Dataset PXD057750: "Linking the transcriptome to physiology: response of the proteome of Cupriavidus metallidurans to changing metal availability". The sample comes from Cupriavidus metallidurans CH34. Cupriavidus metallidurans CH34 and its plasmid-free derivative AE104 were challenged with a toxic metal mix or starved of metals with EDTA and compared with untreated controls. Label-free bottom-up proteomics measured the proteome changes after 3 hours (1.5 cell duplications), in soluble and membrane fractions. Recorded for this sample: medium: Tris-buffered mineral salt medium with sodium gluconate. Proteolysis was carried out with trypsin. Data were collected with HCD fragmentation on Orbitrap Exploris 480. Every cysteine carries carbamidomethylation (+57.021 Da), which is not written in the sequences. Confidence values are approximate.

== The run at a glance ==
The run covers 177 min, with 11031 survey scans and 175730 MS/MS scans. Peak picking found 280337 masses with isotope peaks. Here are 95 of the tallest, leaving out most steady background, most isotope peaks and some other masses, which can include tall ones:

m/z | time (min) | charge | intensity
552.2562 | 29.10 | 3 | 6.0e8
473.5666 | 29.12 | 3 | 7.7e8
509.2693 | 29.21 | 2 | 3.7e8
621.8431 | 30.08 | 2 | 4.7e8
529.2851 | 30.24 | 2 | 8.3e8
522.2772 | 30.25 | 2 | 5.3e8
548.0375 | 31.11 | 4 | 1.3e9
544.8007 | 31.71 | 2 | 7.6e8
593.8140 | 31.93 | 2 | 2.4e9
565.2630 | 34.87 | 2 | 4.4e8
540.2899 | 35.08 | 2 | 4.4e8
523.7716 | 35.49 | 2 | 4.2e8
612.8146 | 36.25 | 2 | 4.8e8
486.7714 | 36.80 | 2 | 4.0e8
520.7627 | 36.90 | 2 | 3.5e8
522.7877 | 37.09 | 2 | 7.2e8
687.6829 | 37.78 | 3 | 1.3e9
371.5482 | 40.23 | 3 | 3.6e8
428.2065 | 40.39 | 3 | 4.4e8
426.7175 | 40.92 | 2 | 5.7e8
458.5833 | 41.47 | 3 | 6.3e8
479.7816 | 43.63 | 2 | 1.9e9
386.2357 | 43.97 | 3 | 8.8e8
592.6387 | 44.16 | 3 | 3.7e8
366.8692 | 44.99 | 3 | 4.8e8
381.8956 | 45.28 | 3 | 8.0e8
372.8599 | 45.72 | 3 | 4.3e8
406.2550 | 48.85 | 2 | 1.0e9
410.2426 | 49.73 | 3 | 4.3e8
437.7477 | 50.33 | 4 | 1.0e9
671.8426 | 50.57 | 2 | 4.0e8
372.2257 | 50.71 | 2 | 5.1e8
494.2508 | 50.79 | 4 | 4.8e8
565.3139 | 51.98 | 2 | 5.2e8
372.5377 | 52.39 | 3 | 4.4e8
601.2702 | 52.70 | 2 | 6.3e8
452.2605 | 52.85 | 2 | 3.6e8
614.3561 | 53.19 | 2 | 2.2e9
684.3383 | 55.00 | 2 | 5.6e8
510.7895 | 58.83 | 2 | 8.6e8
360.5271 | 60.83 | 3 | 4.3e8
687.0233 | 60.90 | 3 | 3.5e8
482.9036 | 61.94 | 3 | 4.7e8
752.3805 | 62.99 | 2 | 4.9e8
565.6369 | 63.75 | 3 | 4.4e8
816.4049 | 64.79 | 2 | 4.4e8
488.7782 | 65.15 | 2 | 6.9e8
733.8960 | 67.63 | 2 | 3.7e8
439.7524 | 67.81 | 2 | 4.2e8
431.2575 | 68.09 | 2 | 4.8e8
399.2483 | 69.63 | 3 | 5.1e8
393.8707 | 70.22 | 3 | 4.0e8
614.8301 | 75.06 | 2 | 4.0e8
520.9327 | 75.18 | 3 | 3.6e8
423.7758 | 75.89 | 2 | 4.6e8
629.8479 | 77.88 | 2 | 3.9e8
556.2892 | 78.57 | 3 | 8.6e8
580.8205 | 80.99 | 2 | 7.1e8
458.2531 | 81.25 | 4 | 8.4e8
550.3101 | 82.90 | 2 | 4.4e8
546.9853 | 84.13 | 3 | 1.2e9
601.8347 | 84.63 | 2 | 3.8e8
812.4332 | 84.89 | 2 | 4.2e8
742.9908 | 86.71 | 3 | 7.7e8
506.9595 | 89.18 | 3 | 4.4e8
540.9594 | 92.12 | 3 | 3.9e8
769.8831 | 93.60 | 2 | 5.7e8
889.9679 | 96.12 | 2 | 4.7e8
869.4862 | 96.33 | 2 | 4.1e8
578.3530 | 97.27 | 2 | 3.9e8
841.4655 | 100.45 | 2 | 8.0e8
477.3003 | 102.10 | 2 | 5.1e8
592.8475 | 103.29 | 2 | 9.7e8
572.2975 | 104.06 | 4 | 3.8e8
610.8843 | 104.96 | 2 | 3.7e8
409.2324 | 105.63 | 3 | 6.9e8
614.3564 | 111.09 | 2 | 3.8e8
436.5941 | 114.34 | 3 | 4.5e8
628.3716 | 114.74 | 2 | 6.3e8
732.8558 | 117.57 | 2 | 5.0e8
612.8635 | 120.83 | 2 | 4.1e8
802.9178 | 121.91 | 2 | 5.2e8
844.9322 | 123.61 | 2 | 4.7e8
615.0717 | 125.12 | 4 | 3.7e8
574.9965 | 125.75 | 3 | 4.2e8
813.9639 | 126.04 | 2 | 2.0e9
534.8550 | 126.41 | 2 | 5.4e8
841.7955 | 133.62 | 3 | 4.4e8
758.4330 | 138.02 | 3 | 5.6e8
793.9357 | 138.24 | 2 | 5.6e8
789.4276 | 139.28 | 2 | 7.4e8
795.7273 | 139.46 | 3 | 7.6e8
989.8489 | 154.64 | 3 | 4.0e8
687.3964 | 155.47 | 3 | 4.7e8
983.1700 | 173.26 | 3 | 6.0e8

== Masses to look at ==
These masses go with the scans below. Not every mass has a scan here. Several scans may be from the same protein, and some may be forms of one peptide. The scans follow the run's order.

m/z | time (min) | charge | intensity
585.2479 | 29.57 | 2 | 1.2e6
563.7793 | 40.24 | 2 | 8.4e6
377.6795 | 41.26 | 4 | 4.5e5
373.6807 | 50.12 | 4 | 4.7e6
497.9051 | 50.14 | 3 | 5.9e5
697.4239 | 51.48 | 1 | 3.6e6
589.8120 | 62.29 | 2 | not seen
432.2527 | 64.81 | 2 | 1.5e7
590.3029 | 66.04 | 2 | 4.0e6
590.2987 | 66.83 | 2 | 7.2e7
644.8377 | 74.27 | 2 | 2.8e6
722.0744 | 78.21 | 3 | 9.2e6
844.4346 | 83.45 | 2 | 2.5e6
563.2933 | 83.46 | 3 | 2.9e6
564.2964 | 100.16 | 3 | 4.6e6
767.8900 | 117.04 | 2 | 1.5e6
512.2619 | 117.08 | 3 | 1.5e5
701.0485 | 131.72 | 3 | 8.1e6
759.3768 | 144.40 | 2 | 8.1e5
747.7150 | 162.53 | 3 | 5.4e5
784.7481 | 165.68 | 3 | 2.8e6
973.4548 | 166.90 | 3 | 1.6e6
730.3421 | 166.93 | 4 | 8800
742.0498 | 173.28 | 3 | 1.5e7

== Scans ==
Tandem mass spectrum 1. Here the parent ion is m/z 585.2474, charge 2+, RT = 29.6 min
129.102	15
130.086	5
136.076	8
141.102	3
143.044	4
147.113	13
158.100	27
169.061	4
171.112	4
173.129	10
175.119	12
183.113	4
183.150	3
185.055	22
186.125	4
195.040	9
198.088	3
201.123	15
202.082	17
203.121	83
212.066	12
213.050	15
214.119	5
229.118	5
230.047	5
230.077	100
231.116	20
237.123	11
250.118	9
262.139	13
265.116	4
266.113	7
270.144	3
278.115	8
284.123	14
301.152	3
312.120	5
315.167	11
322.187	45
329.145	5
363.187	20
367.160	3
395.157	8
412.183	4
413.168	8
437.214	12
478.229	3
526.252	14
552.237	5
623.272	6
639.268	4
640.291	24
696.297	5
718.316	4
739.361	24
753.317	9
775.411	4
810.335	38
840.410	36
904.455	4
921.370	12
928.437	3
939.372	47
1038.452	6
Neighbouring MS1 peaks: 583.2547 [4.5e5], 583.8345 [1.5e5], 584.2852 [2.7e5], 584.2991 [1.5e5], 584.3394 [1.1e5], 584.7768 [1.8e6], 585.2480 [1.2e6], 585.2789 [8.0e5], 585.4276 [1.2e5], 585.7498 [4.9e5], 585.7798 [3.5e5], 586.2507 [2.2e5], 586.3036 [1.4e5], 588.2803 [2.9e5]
Annotated peaks:
175.12 → y1
322.19 → y2
437.21 → y3
552.24 → y4
639.27 → y5
696.30 → y6
753.32 → y7
810.34 → y8
939.37 → y9
1038.45 → y10
231.12 → b2
921.37 → y9-H2O
203.12 → a2
202.08 → int(GGS)
Ranking:
1. MVEGGGSDDFR | 99%
Source protein: Uroporphyrinogen decarboxylase (hemE, Q1LHL3)

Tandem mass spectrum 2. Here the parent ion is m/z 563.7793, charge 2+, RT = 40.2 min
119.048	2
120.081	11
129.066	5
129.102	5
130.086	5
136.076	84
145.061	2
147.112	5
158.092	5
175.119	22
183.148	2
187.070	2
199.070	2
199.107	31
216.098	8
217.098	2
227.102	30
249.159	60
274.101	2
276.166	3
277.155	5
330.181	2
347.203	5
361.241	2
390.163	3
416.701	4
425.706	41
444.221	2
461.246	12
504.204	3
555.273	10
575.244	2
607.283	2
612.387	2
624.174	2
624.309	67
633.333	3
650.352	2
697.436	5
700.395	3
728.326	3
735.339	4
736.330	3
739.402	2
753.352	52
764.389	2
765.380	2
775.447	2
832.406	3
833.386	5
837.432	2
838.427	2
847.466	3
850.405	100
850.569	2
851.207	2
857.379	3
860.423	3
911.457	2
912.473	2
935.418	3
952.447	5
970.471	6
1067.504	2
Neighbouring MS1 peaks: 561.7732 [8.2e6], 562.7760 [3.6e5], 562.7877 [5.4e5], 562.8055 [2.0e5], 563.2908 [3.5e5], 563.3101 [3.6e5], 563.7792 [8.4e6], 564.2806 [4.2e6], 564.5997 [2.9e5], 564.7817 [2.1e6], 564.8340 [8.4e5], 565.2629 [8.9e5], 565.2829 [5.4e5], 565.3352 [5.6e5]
Annotated peaks:
175.12 → y1
276.17 → y2
347.20 → y3
461.25 → y4
624.31 → y5
753.35 → y6
850.41 → y7
425.71 → y7 2+
277.16 → b2
952.45 → b8
158.09 → y1-NH3
444.22 → y4-NH3
607.28 → y5-NH3
735.34 → y6-H2O
736.33 → y6-NH3
416.70 → y7-H2O 2+
833.39 → b7-H2O
935.42 → b8-NH3
249.16 → a2
199.11 → int(PE-CO)
227.10 → int(PE)
390.16 → int(PEY)
575.24 → int(PEYNA)
136.08 → immonium Y
Ranking:
1. YLPEYNATR | 99%
Source protein: Uroporphyrinogen decarboxylase (hemE, Q1LHL3)

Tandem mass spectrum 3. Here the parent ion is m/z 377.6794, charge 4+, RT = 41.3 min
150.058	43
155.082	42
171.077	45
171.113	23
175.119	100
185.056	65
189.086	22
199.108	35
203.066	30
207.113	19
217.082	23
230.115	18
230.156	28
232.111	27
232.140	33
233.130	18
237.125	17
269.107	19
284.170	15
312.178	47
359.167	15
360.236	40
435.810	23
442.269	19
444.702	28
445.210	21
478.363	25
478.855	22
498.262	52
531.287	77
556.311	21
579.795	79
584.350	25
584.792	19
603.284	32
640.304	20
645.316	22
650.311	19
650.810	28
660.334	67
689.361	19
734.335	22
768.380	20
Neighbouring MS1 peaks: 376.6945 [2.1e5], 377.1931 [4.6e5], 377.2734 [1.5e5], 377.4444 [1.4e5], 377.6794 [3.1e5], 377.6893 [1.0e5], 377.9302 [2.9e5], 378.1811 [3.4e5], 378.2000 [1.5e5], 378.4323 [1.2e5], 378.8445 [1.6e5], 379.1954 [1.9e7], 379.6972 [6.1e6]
Annotated peaks:
175.12 → y1
312.18 → y2
768.38 → y6
498.26 → y8 2+
579.80 → y9 2+
645.32 → y10 2+
155.08 → b2-CH4SO
Ranking:
1. AM[Oxidation]MYARPDLMHR | 70%
2. AMM[Oxidation]YARPDLMHR | 25%
Localization is not certain.
Source protein: Uroporphyrinogen decarboxylase (hemE, Q1LHL3)

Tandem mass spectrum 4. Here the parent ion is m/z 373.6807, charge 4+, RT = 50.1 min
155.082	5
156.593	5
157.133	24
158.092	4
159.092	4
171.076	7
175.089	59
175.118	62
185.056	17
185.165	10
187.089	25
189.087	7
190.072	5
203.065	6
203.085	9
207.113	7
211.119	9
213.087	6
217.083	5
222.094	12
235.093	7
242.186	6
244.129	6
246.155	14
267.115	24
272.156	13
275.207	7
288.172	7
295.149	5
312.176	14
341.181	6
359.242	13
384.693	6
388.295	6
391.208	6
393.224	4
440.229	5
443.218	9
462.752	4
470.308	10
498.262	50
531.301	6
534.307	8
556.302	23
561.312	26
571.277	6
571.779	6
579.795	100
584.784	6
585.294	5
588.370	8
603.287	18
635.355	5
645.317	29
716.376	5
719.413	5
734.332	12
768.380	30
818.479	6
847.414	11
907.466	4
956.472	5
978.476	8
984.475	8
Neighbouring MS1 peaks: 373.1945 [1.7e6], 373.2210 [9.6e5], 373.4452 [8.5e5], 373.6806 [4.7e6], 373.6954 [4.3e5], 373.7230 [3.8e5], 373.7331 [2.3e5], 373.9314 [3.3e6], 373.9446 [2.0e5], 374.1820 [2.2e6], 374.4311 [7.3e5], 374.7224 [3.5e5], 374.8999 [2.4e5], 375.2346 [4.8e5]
Annotated peaks:
175.12 → y1
312.18 → y2
156.59 → y2 2+
443.22 → y3
556.30 → y4
768.38 → y6
384.69 → y6 2+
498.26 → y8 2+
579.80 → y9 2+
645.32 → y10 2+
203.09 → b2
158.09 → y1-NH3
295.15 → y2-NH3
907.47 → y7-NH3
571.28 → y9-NH3 2+
175.09 → a2
213.09 → int(PD)
391.21 → int(YAR)
571.78 → y9-NH3 2+ 13C
Ranking:
1. AMMYARPDLMHR | 99%
Source protein: Uroporphyrinogen decarboxylase (hemE, Q1LHL3)

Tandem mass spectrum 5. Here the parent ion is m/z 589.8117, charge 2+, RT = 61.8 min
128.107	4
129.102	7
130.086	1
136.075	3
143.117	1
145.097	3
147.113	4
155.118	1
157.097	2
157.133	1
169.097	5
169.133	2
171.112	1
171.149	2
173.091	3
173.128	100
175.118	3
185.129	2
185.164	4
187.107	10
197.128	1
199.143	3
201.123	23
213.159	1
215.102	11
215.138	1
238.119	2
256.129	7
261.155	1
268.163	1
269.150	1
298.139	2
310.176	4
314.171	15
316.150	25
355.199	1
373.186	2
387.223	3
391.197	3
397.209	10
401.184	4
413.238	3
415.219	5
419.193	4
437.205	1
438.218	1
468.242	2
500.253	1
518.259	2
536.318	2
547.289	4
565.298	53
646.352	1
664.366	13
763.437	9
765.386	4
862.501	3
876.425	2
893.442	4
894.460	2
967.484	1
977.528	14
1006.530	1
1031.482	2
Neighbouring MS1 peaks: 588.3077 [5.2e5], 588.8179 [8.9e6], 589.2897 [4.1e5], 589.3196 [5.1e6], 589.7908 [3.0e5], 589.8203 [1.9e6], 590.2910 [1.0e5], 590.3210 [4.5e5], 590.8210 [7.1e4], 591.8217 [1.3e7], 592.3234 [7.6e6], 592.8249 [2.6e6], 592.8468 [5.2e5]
Annotated peaks:
175.12 → y1
536.32 → y4
765.39 → y6
893.44 → y7
1006.53 → y8
173.09 → b2
876.43 → y7-NH3
438.22 → y7-H2O 2+
268.16 → b3-H2O
397.21 → b4-NH3
145.10 → a2
Ranking:
1. TALQNDTFLR | 90%
Source protein: Uroporphyrinogen decarboxylase (hemE, Q1LHL3)

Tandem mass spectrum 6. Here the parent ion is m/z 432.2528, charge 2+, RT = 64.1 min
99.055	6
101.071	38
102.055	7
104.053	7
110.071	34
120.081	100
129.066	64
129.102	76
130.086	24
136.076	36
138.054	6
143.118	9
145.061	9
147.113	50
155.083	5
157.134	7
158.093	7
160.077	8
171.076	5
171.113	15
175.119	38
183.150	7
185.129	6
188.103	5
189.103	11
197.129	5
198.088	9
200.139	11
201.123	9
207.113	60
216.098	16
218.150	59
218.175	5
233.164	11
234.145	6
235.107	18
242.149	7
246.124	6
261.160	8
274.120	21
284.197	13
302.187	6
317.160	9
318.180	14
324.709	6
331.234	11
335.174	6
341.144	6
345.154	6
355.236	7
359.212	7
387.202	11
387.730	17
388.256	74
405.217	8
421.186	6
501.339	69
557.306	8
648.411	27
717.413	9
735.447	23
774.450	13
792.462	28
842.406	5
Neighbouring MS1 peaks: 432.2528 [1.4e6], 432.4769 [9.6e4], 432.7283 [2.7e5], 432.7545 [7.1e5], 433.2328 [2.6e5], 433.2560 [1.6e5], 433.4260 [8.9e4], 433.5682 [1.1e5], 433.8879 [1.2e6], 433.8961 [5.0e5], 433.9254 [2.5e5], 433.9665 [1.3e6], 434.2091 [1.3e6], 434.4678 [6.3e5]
Annotated peaks:
147.11 → y1
218.15 → y2
331.23 → y3
388.26 → y4
501.34 → y5
648.41 → y6
324.71 → y6 2+
735.45 → y7
792.46 → y8
129.07 → b2
216.10 → b3
129.10 → y1-H2O
130.09 → y1-NH3
200.14 → y2-H2O
201.12 → y2-NH3
774.45 → y8-H2O
387.73 → y8-H2O 2+
198.09 → b3-H2O
345.15 → b4-H2O
101.07 → a2
188.10 → a3
143.12 → int(LG-CO)
145.06 → int(GS)
157.13 → int(LA-CO)
171.11 → int(LG)
185.13 → int(LA)
207.11 → int(SF-CO)
233.16 → int(FL-CO)
235.11 → int(SF)
242.15 → int(GLA)
261.16 → int(FL)
284.20 → int(LGL)
318.18 → int(FLG)
355.24 → int(LGLA)
120.08 → immonium F
Ranking:
1. AGSFLGLAK | 99%
Source protein: Uroporphyrinogen decarboxylase (hemE, Q1LHL3)

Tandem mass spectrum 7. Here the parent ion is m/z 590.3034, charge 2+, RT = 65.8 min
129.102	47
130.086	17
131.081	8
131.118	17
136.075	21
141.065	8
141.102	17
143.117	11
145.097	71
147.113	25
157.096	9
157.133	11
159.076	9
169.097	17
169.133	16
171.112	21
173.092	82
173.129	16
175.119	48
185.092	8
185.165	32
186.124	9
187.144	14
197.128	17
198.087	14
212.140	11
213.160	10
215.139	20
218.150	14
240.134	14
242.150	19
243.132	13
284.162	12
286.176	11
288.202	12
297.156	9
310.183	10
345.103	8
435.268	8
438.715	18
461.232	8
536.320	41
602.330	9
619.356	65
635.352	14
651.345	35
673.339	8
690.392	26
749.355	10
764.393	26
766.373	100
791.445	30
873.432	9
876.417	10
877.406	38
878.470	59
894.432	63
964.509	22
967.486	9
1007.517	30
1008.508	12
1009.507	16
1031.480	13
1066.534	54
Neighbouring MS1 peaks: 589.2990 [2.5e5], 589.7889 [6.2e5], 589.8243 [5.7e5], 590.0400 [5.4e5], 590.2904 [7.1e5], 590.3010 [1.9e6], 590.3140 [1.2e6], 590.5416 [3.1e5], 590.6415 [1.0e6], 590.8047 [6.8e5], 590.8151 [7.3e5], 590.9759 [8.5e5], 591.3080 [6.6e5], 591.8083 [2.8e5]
Relative to scan 5, this peptide measures about 0.98 Da heavier. The peaks in common include that scan's b2, y1 and y4. Shifted by that mass: that scan's y6 to 766.37, y7 to 894.43, y8 to 1007.52.
Annotated peaks:
175.12 → y1
288.20 → y2
435.27 → y3
536.32 → y4
651.35 → y5
766.37 → y6
894.43 → y7
1007.52 → y8
173.09 → b2
286.18 → b3
876.42 → y7-H2O
877.41 → y7-NH3
438.72 → y7-H2O 2+
145.10 → a2
Ranking:
1. TALQN[Deamidated]DTFLR | 99%
Source protein: Uroporphyrinogen decarboxylase (hemE, Q1LHL3)

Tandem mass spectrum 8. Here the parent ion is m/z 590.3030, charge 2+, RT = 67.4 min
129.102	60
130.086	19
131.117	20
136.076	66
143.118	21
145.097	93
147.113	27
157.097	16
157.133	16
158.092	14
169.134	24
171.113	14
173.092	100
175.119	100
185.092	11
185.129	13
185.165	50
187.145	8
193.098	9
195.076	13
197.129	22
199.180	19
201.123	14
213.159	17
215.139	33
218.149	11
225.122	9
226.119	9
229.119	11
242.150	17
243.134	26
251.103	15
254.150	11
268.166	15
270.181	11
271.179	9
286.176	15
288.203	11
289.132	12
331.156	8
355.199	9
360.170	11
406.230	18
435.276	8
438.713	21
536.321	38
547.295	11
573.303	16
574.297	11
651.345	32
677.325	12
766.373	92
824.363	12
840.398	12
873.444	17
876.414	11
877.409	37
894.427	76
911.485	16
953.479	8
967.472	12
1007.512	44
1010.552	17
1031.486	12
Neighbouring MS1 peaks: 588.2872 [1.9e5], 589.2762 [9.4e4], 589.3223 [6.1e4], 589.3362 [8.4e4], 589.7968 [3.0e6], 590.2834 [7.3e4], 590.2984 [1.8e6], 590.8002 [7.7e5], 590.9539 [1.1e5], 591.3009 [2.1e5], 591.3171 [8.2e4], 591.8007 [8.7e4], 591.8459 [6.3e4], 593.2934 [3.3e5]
The same precursor as scan 7, but 2 min later. Recurring here: scan 7's y1, y2, y3, y4, y5, y6, y7 and y8.
Annotated peaks:
175.12 → y1
288.20 → y2
435.28 → y3
536.32 → y4
651.35 → y5
766.37 → y6
894.43 → y7
1007.51 → y8
173.09 → b2
286.18 → b3
158.09 → y1-NH3
271.18 → y2-NH3
876.41 → y7-H2O
877.41 → y7-NH3
438.71 → y7-H2O 2+
268.17 → b3-H2O
145.10 → a2
157.13 → int(AL-CO)
185.13 → int(AL)
242.15 → int(LQ)
Ranking:
1. TALQN[Deamidated]DTFLR | 99%
Source protein: Uroporphyrinogen decarboxylase (hemE, Q1LHL3)

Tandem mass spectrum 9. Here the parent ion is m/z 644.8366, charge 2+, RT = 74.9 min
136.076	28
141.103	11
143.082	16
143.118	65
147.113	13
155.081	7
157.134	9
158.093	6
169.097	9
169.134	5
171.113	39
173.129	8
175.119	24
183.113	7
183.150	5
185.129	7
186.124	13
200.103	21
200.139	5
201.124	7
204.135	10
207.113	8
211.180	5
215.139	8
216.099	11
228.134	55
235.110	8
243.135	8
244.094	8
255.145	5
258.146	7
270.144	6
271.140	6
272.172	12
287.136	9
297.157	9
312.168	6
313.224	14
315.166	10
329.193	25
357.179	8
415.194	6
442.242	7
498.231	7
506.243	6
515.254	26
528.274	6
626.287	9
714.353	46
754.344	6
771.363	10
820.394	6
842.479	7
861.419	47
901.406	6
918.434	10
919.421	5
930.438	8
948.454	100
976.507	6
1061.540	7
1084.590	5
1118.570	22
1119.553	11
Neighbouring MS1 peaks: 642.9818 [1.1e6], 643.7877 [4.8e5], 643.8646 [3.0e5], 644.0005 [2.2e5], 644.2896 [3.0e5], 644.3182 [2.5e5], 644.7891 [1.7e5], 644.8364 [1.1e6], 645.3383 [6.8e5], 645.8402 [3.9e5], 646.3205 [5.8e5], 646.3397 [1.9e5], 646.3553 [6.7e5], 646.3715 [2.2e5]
Annotated peaks:
175.12 → y1
272.17 → y2
329.19 → y3
515.25 → y5
714.35 → y7
861.42 → y8
948.45 → y9
1061.54 → y10
171.11 → b2
228.13 → b3
158.09 → y1-NH3
255.15 → y2-NH3
312.17 → y3-NH3
498.23 → y5-NH3
626.29 → y6-NH3
930.44 → y9-H2O
143.12 → a2
200.14 → a3
155.08 → int(GP)
173.13 → int(LS-CO)
183.11 → int(LS-H2O)
200.10 → int(AQ)
201.12 → int(LS)
207.11 → int(SF-CO)
235.11 → int(SF)
244.09 → int(GEG)
258.15 → int(GLS)
Ranking:
1. GLGLSFAQGEGPR | 99%
Source protein: Uroporphyrinogen decarboxylase (hemE, Q1LHL3)

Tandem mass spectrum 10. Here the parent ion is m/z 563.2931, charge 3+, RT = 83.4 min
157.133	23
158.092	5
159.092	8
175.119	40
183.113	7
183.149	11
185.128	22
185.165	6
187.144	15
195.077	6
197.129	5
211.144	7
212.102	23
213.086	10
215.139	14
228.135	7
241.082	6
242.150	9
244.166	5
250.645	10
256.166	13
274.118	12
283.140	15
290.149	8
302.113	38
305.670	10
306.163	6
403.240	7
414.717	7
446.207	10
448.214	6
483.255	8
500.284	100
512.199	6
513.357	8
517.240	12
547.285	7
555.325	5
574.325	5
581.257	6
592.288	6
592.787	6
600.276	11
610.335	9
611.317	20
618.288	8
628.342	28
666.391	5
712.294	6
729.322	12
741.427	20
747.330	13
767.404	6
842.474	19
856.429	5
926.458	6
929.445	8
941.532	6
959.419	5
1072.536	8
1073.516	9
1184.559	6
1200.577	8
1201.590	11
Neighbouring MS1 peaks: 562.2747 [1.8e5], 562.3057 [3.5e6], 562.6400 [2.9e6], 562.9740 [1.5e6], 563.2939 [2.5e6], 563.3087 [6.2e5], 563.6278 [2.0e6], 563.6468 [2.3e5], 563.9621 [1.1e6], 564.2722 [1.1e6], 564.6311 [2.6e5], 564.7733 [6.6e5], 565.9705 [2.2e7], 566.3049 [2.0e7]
Annotated peaks:
175.12 → y1
290.15 → y2
500.28 → y4
250.65 → y4 2+
628.34 → y5
741.43 → y6
842.47 → y7
941.53 → y8
212.10 → b2
283.14 → b3
446.21 → b4
517.24 → b5
618.29 → b6
747.33 → b7
158.09 → y1-NH3
483.26 → y4-NH3
610.34 → y5-H2O
611.32 → y5-NH3
305.67 → y5-H2O 2+
306.16 → y5-NH3 2+
195.08 → b2-NH3
600.28 → b6-H2O
729.32 → b7-H2O
929.45 → b9-H2O
183.15 → int(PL-CO)
187.14 → int(TL-CO)
197.13 → int(TL-H2O)
211.14 → int(PL)
215.14 → int(TL)
242.15 → int(LQ)
Ranking:
1. NPAYATEVTLQPLDR | 99%
Source protein: Uroporphyrinogen decarboxylase (hemE, Q1LHL3)

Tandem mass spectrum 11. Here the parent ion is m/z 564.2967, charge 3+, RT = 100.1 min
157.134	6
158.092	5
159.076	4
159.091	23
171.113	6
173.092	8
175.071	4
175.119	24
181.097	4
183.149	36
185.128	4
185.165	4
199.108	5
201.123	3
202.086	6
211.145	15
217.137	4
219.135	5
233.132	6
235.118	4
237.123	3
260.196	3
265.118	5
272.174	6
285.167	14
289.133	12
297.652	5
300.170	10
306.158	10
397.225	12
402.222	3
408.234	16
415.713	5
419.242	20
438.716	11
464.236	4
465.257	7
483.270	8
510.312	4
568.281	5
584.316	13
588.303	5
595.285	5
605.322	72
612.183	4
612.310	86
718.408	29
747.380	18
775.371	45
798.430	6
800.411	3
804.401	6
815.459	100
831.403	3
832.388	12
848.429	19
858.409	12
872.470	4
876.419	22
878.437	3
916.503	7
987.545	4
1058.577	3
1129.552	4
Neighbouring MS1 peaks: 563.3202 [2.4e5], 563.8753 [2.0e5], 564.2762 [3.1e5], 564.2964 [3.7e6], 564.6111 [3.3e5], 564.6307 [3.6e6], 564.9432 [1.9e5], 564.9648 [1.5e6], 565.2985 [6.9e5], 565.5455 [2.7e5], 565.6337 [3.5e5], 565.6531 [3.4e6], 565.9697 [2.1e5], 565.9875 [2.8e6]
Annotated peaks:
175.12 → y1
306.16 → y2
419.24 → y3
605.32 → y4
718.41 → y5
815.46 → y6
408.23 → y6 2+
916.50 → y7
285.17 → b2
483.27 → b4
612.31 → b5
775.37 → b6
876.42 → b7
438.72 → b7 2+
158.09 → y1-NH3
289.13 → y2-NH3
402.22 → y3-NH3
588.30 → y4-NH3
798.43 → y6-NH3
465.26 → b4-H2O
233.13 → b4-H2O 2+
595.29 → b5-NH3
297.65 → b5-H2O 2+
858.41 → b7-H2O
584.32 → a5
747.38 → a6
848.43 → a7
171.11 → int(PT-CO)
181.10 → int(PT-H2O)
183.15 → int(PL-CO)
199.11 → int(PT)
211.15 → int(PL)
237.12 → int(YT-CO)
265.12 → int(YT)
272.17 → int(LW-CO)
300.17 → int(LW)
397.23 → int(PLW)
159.09 → immonium W
Ranking:
1. RQPTEYTPLWLMR | 99%
Source protein: Uroporphyrinogen decarboxylase (hemE, Q1LHL3)

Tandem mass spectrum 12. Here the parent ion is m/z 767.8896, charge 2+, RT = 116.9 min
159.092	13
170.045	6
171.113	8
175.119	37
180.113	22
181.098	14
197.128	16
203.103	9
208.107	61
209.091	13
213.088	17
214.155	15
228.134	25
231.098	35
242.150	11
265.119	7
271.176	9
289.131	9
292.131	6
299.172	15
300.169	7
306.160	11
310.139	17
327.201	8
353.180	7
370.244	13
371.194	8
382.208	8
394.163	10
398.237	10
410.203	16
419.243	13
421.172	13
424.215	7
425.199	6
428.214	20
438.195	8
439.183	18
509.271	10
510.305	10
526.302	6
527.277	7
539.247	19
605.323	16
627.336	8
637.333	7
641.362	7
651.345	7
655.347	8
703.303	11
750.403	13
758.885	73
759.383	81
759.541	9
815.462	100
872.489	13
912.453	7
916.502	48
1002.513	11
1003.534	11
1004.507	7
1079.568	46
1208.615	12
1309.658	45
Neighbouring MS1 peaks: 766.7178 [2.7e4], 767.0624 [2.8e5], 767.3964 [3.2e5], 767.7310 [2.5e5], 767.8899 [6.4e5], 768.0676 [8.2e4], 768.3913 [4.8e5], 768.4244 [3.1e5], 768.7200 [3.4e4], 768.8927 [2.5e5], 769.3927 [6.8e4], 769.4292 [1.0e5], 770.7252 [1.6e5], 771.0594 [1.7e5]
Compared with scan 11, this peptide measures about 156.10 Da lighter. The peaks in common include scan 11's y1, y2, y3, y4, y6 and y7.
Annotated peaks:
175.12 → y1
306.16 → y2
419.24 → y3
605.32 → y4
815.46 → y6
916.50 → y7
1079.57 → y8
1208.62 → y9
1309.66 → y10
289.13 → y2-NH3
208.11 → b2-H2O
209.09 → b2-NH3
310.14 → b3-NH3
438.20 → b4-H2O
439.18 → b4-NH3
703.30 → b6-NH3
912.45 → b8-H2O
299.17 → a3
758.89 → p-H2O 2+
759.38 → p-NH3 2+
203.10 → int(TE-CO)
213.09 → int(TE-H2O)
231.10 → int(TE)
265.12 → int(YT)
300.17 → int(LW)
394.16 → int(TEY)
510.31 → int(PLWL)
159.09 → immonium W
Ranking:
1. QPTEYTPLWLMR | 99%
Source protein: Uroporphyrinogen decarboxylase (hemE, Q1LHL3)

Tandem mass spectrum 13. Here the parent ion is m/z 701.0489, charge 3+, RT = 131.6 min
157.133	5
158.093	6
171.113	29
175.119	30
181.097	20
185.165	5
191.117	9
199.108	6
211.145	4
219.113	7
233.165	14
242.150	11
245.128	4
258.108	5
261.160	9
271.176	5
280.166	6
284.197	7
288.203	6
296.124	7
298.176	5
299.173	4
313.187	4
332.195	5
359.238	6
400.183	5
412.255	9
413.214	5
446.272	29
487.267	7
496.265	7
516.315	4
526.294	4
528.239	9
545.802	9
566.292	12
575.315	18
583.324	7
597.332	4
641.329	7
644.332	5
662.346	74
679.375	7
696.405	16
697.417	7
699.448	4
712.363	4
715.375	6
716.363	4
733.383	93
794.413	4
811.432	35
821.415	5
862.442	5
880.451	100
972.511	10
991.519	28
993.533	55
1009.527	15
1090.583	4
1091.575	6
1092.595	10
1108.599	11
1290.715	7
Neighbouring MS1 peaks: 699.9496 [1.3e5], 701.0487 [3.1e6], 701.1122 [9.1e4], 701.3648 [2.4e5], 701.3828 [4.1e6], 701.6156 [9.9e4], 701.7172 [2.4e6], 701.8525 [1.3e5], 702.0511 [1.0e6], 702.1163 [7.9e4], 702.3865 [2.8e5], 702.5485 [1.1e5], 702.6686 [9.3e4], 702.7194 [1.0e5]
Annotated peaks:
175.12 → y1
288.20 → y2
359.24 → y3
446.27 → y4
575.32 → y5
662.35 → y6
733.38 → y7
880.45 → y8
993.53 → y9
1092.60 → y10
597.33 → y11 2+
1290.72 → y12
171.11 → b2
284.20 → b3
412.26 → b4
583.32 → b6
696.41 → b7
811.43 → b8
1009.53 → b10
1108.60 → b11
158.09 → y1-NH3
271.18 → y2-NH3
644.33 → y6-H2O
715.38 → y7-H2O
716.36 → y7-NH3
862.44 → y8-H2O
566.29 → b6-NH3
679.38 → b7-NH3
991.52 → b10-H2O
1090.58 → b11-H2O
1091.58 → b11-NH3
181.10 → int(PT-H2O)
191.12 → int(FA-CO)
199.11 → int(PT)
219.11 → int(FA)
233.17 → int(LF-CO)
242.15 → int(LQ)
261.16 → int(LF)
280.17 → int(PTV-H2O)
298.18 → int(PTV)
299.17 → int(LQG)
313.19 → int(ALQ)
332.20 → int(LFA)
400.18 → int(GNID)
413.21 → int(LQGN)
Ranking:
1. VALQGNIDPTVLFASESAIR | 99%
Source protein: Uroporphyrinogen decarboxylase (hemE, Q1LHL3)

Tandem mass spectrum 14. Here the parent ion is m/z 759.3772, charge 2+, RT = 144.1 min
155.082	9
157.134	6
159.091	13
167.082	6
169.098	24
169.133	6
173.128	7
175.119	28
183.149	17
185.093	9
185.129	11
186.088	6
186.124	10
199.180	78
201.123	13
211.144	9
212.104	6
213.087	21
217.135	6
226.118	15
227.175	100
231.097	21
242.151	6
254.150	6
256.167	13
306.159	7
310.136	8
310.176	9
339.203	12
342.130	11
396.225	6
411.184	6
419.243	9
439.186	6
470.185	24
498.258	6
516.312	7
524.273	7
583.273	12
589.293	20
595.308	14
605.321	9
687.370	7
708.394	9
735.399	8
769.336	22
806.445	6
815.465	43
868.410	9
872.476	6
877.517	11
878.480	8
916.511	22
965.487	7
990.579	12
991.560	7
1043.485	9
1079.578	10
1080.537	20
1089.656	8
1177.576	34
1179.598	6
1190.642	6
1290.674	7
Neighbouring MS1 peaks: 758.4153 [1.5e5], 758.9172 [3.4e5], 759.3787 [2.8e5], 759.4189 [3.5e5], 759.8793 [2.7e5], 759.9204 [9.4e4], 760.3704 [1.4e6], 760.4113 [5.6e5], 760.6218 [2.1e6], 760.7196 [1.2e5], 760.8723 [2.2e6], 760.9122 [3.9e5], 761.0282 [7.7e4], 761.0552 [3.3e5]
Relative to scan 12, the neutral mass is about 17.02 Da lighter. Shared peaks include scan 12's y1, y2, y3, y4, y6, y7 and y8.
Annotated peaks:
175.12 → y1
306.16 → y2
419.24 → y3
605.32 → y4
815.47 → y6
916.51 → y7
1079.58 → y8
310.14 → b3
439.19 → b4
411.18 → a4
159.09 → immonium W
Ranking:
1. [Gln->pyro-Glu]-QPTEYTPLWLMR | 99%
Source protein: Uroporphyrinogen decarboxylase (hemE, Q1LHL3)

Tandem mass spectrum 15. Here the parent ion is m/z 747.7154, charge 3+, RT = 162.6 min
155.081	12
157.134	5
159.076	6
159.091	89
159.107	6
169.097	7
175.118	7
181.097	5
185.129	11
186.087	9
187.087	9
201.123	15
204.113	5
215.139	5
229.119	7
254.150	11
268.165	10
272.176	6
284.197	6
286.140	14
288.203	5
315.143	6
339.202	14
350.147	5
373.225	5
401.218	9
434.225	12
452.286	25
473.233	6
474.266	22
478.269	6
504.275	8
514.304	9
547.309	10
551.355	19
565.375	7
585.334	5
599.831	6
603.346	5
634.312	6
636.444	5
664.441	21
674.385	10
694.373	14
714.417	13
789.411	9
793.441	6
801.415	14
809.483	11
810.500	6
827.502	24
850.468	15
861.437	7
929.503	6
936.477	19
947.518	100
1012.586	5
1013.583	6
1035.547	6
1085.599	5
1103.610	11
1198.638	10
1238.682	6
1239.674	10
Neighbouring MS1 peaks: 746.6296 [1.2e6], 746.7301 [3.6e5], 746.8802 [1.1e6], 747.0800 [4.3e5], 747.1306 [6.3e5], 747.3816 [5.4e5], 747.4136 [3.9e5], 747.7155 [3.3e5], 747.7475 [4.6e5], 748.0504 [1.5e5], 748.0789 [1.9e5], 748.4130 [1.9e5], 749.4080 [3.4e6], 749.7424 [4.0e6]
Annotated peaks:
175.12 → y1
288.20 → y2
504.28 → y4
603.35 → y5
674.39 → y6
789.41 → y7
936.48 → y8
1035.55 → y9
185.13 → b2
284.20 → b3
585.33 → y5-H2O
478.27 → b5-H2O
850.47 → b9-CH4SO
157.13 → a2
Ranking:
1. LAVPDM[Oxidation]ASLQYVFDAVSEIR isolated at M+1 | 90%
Source protein: Uroporphyrinogen decarboxylase (hemE, Q1LHL3)

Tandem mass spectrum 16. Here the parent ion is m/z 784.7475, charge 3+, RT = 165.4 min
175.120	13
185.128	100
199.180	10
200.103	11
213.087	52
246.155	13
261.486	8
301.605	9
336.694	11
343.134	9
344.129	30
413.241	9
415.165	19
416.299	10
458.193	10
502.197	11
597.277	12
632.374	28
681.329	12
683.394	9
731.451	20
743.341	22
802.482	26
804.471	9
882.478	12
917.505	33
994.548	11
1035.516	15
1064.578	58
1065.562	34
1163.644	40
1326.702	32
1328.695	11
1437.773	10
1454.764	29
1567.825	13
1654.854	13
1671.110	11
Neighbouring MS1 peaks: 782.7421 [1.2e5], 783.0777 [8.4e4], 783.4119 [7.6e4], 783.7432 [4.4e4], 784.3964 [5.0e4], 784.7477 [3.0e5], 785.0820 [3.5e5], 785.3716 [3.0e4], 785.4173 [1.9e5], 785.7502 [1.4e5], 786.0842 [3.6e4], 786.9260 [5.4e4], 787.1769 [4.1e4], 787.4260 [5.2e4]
Annotated peaks:
416.30 → y3
632.37 → y5
731.45 → y6
802.48 → y7
917.51 → y8
1064.58 → y9
1163.64 → y10
1326.70 → y11
1454.76 → y12
1567.83 → y13
185.13 → b2
213.09 → int(PD)
344.13 → int(PDM)
415.17 → int(PDMA)
502.20 → int(PDMAS)
Ranking:
1. LAVPDMASLQYVFDAVSEIRK | 99%
Source protein: Uroporphyrinogen decarboxylase (hemE, Q1LHL3)

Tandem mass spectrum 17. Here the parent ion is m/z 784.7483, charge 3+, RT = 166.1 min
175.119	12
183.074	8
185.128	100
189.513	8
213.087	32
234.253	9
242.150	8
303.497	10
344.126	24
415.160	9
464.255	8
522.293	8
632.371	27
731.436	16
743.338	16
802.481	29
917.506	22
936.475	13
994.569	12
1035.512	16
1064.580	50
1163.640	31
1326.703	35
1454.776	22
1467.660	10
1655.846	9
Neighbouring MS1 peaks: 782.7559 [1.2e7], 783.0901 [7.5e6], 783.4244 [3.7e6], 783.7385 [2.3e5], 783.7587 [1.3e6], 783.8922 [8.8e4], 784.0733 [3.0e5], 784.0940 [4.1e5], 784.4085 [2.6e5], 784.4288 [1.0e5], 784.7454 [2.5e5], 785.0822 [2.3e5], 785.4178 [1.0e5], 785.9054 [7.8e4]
The same precursor as scan 16. The peaks in common include that scan's y5, y6, y7, y8, y9, y10, y11 and y12.
Annotated peaks:
632.37 → y5
731.44 → y6
802.48 → y7
917.51 → y8
1064.58 → y9
1163.64 → y10
1326.70 → y11
1454.78 → y12
185.13 → b2
213.09 → int(PD)
242.15 → int(LQ)
344.13 → int(PDM)
Ranking:
1. LAVPDMASLQYVFDAVSEIRK | 90%
Source protein: Uroporphyrinogen decarboxylase (hemE, Q1LHL3)

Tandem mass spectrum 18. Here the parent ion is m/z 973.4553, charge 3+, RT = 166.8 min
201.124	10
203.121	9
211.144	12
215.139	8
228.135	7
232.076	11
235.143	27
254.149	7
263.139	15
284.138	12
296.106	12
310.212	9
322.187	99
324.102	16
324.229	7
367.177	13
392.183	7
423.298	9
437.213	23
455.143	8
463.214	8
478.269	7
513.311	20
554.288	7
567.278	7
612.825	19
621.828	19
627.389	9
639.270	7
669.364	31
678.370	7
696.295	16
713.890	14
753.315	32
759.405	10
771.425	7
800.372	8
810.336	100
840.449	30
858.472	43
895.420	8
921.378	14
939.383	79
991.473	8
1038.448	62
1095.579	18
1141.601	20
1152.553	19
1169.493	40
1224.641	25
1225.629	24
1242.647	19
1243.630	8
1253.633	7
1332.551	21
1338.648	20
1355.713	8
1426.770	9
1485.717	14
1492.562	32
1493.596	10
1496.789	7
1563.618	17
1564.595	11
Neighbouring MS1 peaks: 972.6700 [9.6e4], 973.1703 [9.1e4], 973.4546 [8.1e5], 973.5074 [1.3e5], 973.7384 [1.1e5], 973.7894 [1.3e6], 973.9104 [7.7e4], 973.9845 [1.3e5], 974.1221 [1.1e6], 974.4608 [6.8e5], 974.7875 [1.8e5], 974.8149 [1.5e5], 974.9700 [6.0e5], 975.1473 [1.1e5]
Compared with scan 1, the neutral mass is about 1748.86 Da heavier. Recurring here: that scan's y2, y3, y5, y6, y7, y8, y9 and y10.
Annotated peaks:
322.19 → y2
437.21 → y3
639.27 → y5
696.30 → y6
753.32 → y7
810.34 → y8
939.38 → y9
1038.45 → y10
1169.49 → y11
1332.55 → y12
1563.62 → y14
310.21 → b3
423.30 → b4
627.39 → b6
858.47 → b9
1141.60 → b11
1242.65 → b12
1426.77 → b14
921.38 → y9-H2O
1224.64 → b12-H2O
211.14 → int(PL)
215.14 → int(TL)
232.08 → int(AC)
284.14 → int(PW)
296.11 → int(CY-CO)
324.10 → int(CY)
324.23 → int(PLI)
455.14 → int(CYM)
Ranking:
1. VPLIGFSGSPWTLACYMVEGGGSDDFR | 95%
Source protein: Uroporphyrinogen decarboxylase (hemE, Q1LHL3)

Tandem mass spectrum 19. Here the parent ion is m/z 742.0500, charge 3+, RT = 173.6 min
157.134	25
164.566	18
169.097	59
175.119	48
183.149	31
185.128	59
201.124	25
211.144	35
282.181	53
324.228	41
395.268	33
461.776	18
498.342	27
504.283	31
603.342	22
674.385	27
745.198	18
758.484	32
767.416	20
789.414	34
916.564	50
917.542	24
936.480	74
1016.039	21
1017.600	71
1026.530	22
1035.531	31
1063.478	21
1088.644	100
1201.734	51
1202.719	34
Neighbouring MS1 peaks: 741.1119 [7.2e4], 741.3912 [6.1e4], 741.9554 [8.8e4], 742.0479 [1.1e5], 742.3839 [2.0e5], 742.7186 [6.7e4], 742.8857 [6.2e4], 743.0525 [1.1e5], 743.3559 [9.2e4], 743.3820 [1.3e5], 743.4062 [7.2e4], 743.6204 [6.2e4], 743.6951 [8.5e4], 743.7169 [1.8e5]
Against scan 16, this peptide measures about 128.09 Da lighter. The peaks in common include scan 16's b2. Moved by the same mass: scan 16's y5 to 504.28 (y4 here), y7 to 674.39 (y6 here), y8 to 789.41 (y7 here), y9 to 936.48 (y8 here), y10 to 1035.53 (y9 here).
Annotated peaks:
175.12 → y1
504.28 → y4
603.34 → y5
674.39 → y6
789.41 → y7
936.48 → y8
1035.53 → y9
185.13 → b2
1026.53 → b10
157.13 → a2
Ranking:
1. LAVPDMASLQYVFDAVSEIR | 90%
Source protein: Uroporphyrinogen decarboxylase (hemE, Q1LHL3)

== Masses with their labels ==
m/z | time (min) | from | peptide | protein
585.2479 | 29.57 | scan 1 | MVEGGGSDDFR | hemE
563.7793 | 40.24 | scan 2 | YLPEYNATR | hemE
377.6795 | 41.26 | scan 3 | AM[Oxidation]MYARPDLMHR (site uncertain) | hemE
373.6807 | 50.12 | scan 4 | AMMYARPDLMHR | hemE
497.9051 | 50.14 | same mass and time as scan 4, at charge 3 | AMMYARPDLMHR | hemE
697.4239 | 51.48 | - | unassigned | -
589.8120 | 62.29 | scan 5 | TALQNDTFLR | hemE
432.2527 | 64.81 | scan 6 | AGSFLGLAK | hemE
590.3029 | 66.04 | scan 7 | TALQN[Deamidated]DTFLR | hemE
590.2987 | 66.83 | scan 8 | TALQN[Deamidated]DTFLR | hemE
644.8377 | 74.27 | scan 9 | GLGLSFAQGEGPR | hemE
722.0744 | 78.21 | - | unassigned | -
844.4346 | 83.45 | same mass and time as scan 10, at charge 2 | NPAYATEVTLQPLDR | hemE
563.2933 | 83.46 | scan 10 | NPAYATEVTLQPLDR | hemE
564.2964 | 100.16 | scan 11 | RQPTEYTPLWLMR | hemE
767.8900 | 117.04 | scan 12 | QPTEYTPLWLMR | hemE
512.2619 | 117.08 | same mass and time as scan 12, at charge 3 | QPTEYTPLWLMR | hemE
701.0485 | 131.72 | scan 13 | VALQGNIDPTVLFASESAIR | hemE
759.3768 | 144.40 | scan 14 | [Gln->pyro-Glu]-QPTEYTPLWLMR | hemE
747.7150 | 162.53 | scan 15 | LAVPDM[Oxidation]ASLQYVFDAVSEIR isolated at M+1 | hemE
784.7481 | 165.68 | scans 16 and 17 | LAVPDMASLQYVFDAVSEIRK | hemE
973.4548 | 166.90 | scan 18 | VPLIGFSGSPWTLACYMVEGGGSDDFR | hemE
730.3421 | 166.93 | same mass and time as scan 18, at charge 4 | VPLIGFSGSPWTLACYMVEGGGSDDFR | hemE
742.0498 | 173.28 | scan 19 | LAVPDMASLQYVFDAVSEIR | hemE

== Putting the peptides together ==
- Scans 1, 2, 3, 4, 5, 6, 7, 8, 9, 10, 11, 12, 13, 14, 15, 16, 17, 18 and 19: 13 peptides of Uroporphyrinogen decarboxylase (hemE, Q1LHL3). These scans cover residues 2-11, 15-27, 32-40, 43-66, 86-98, 112-132, 142-168, 172-183 and 289-308 of its 367 residues.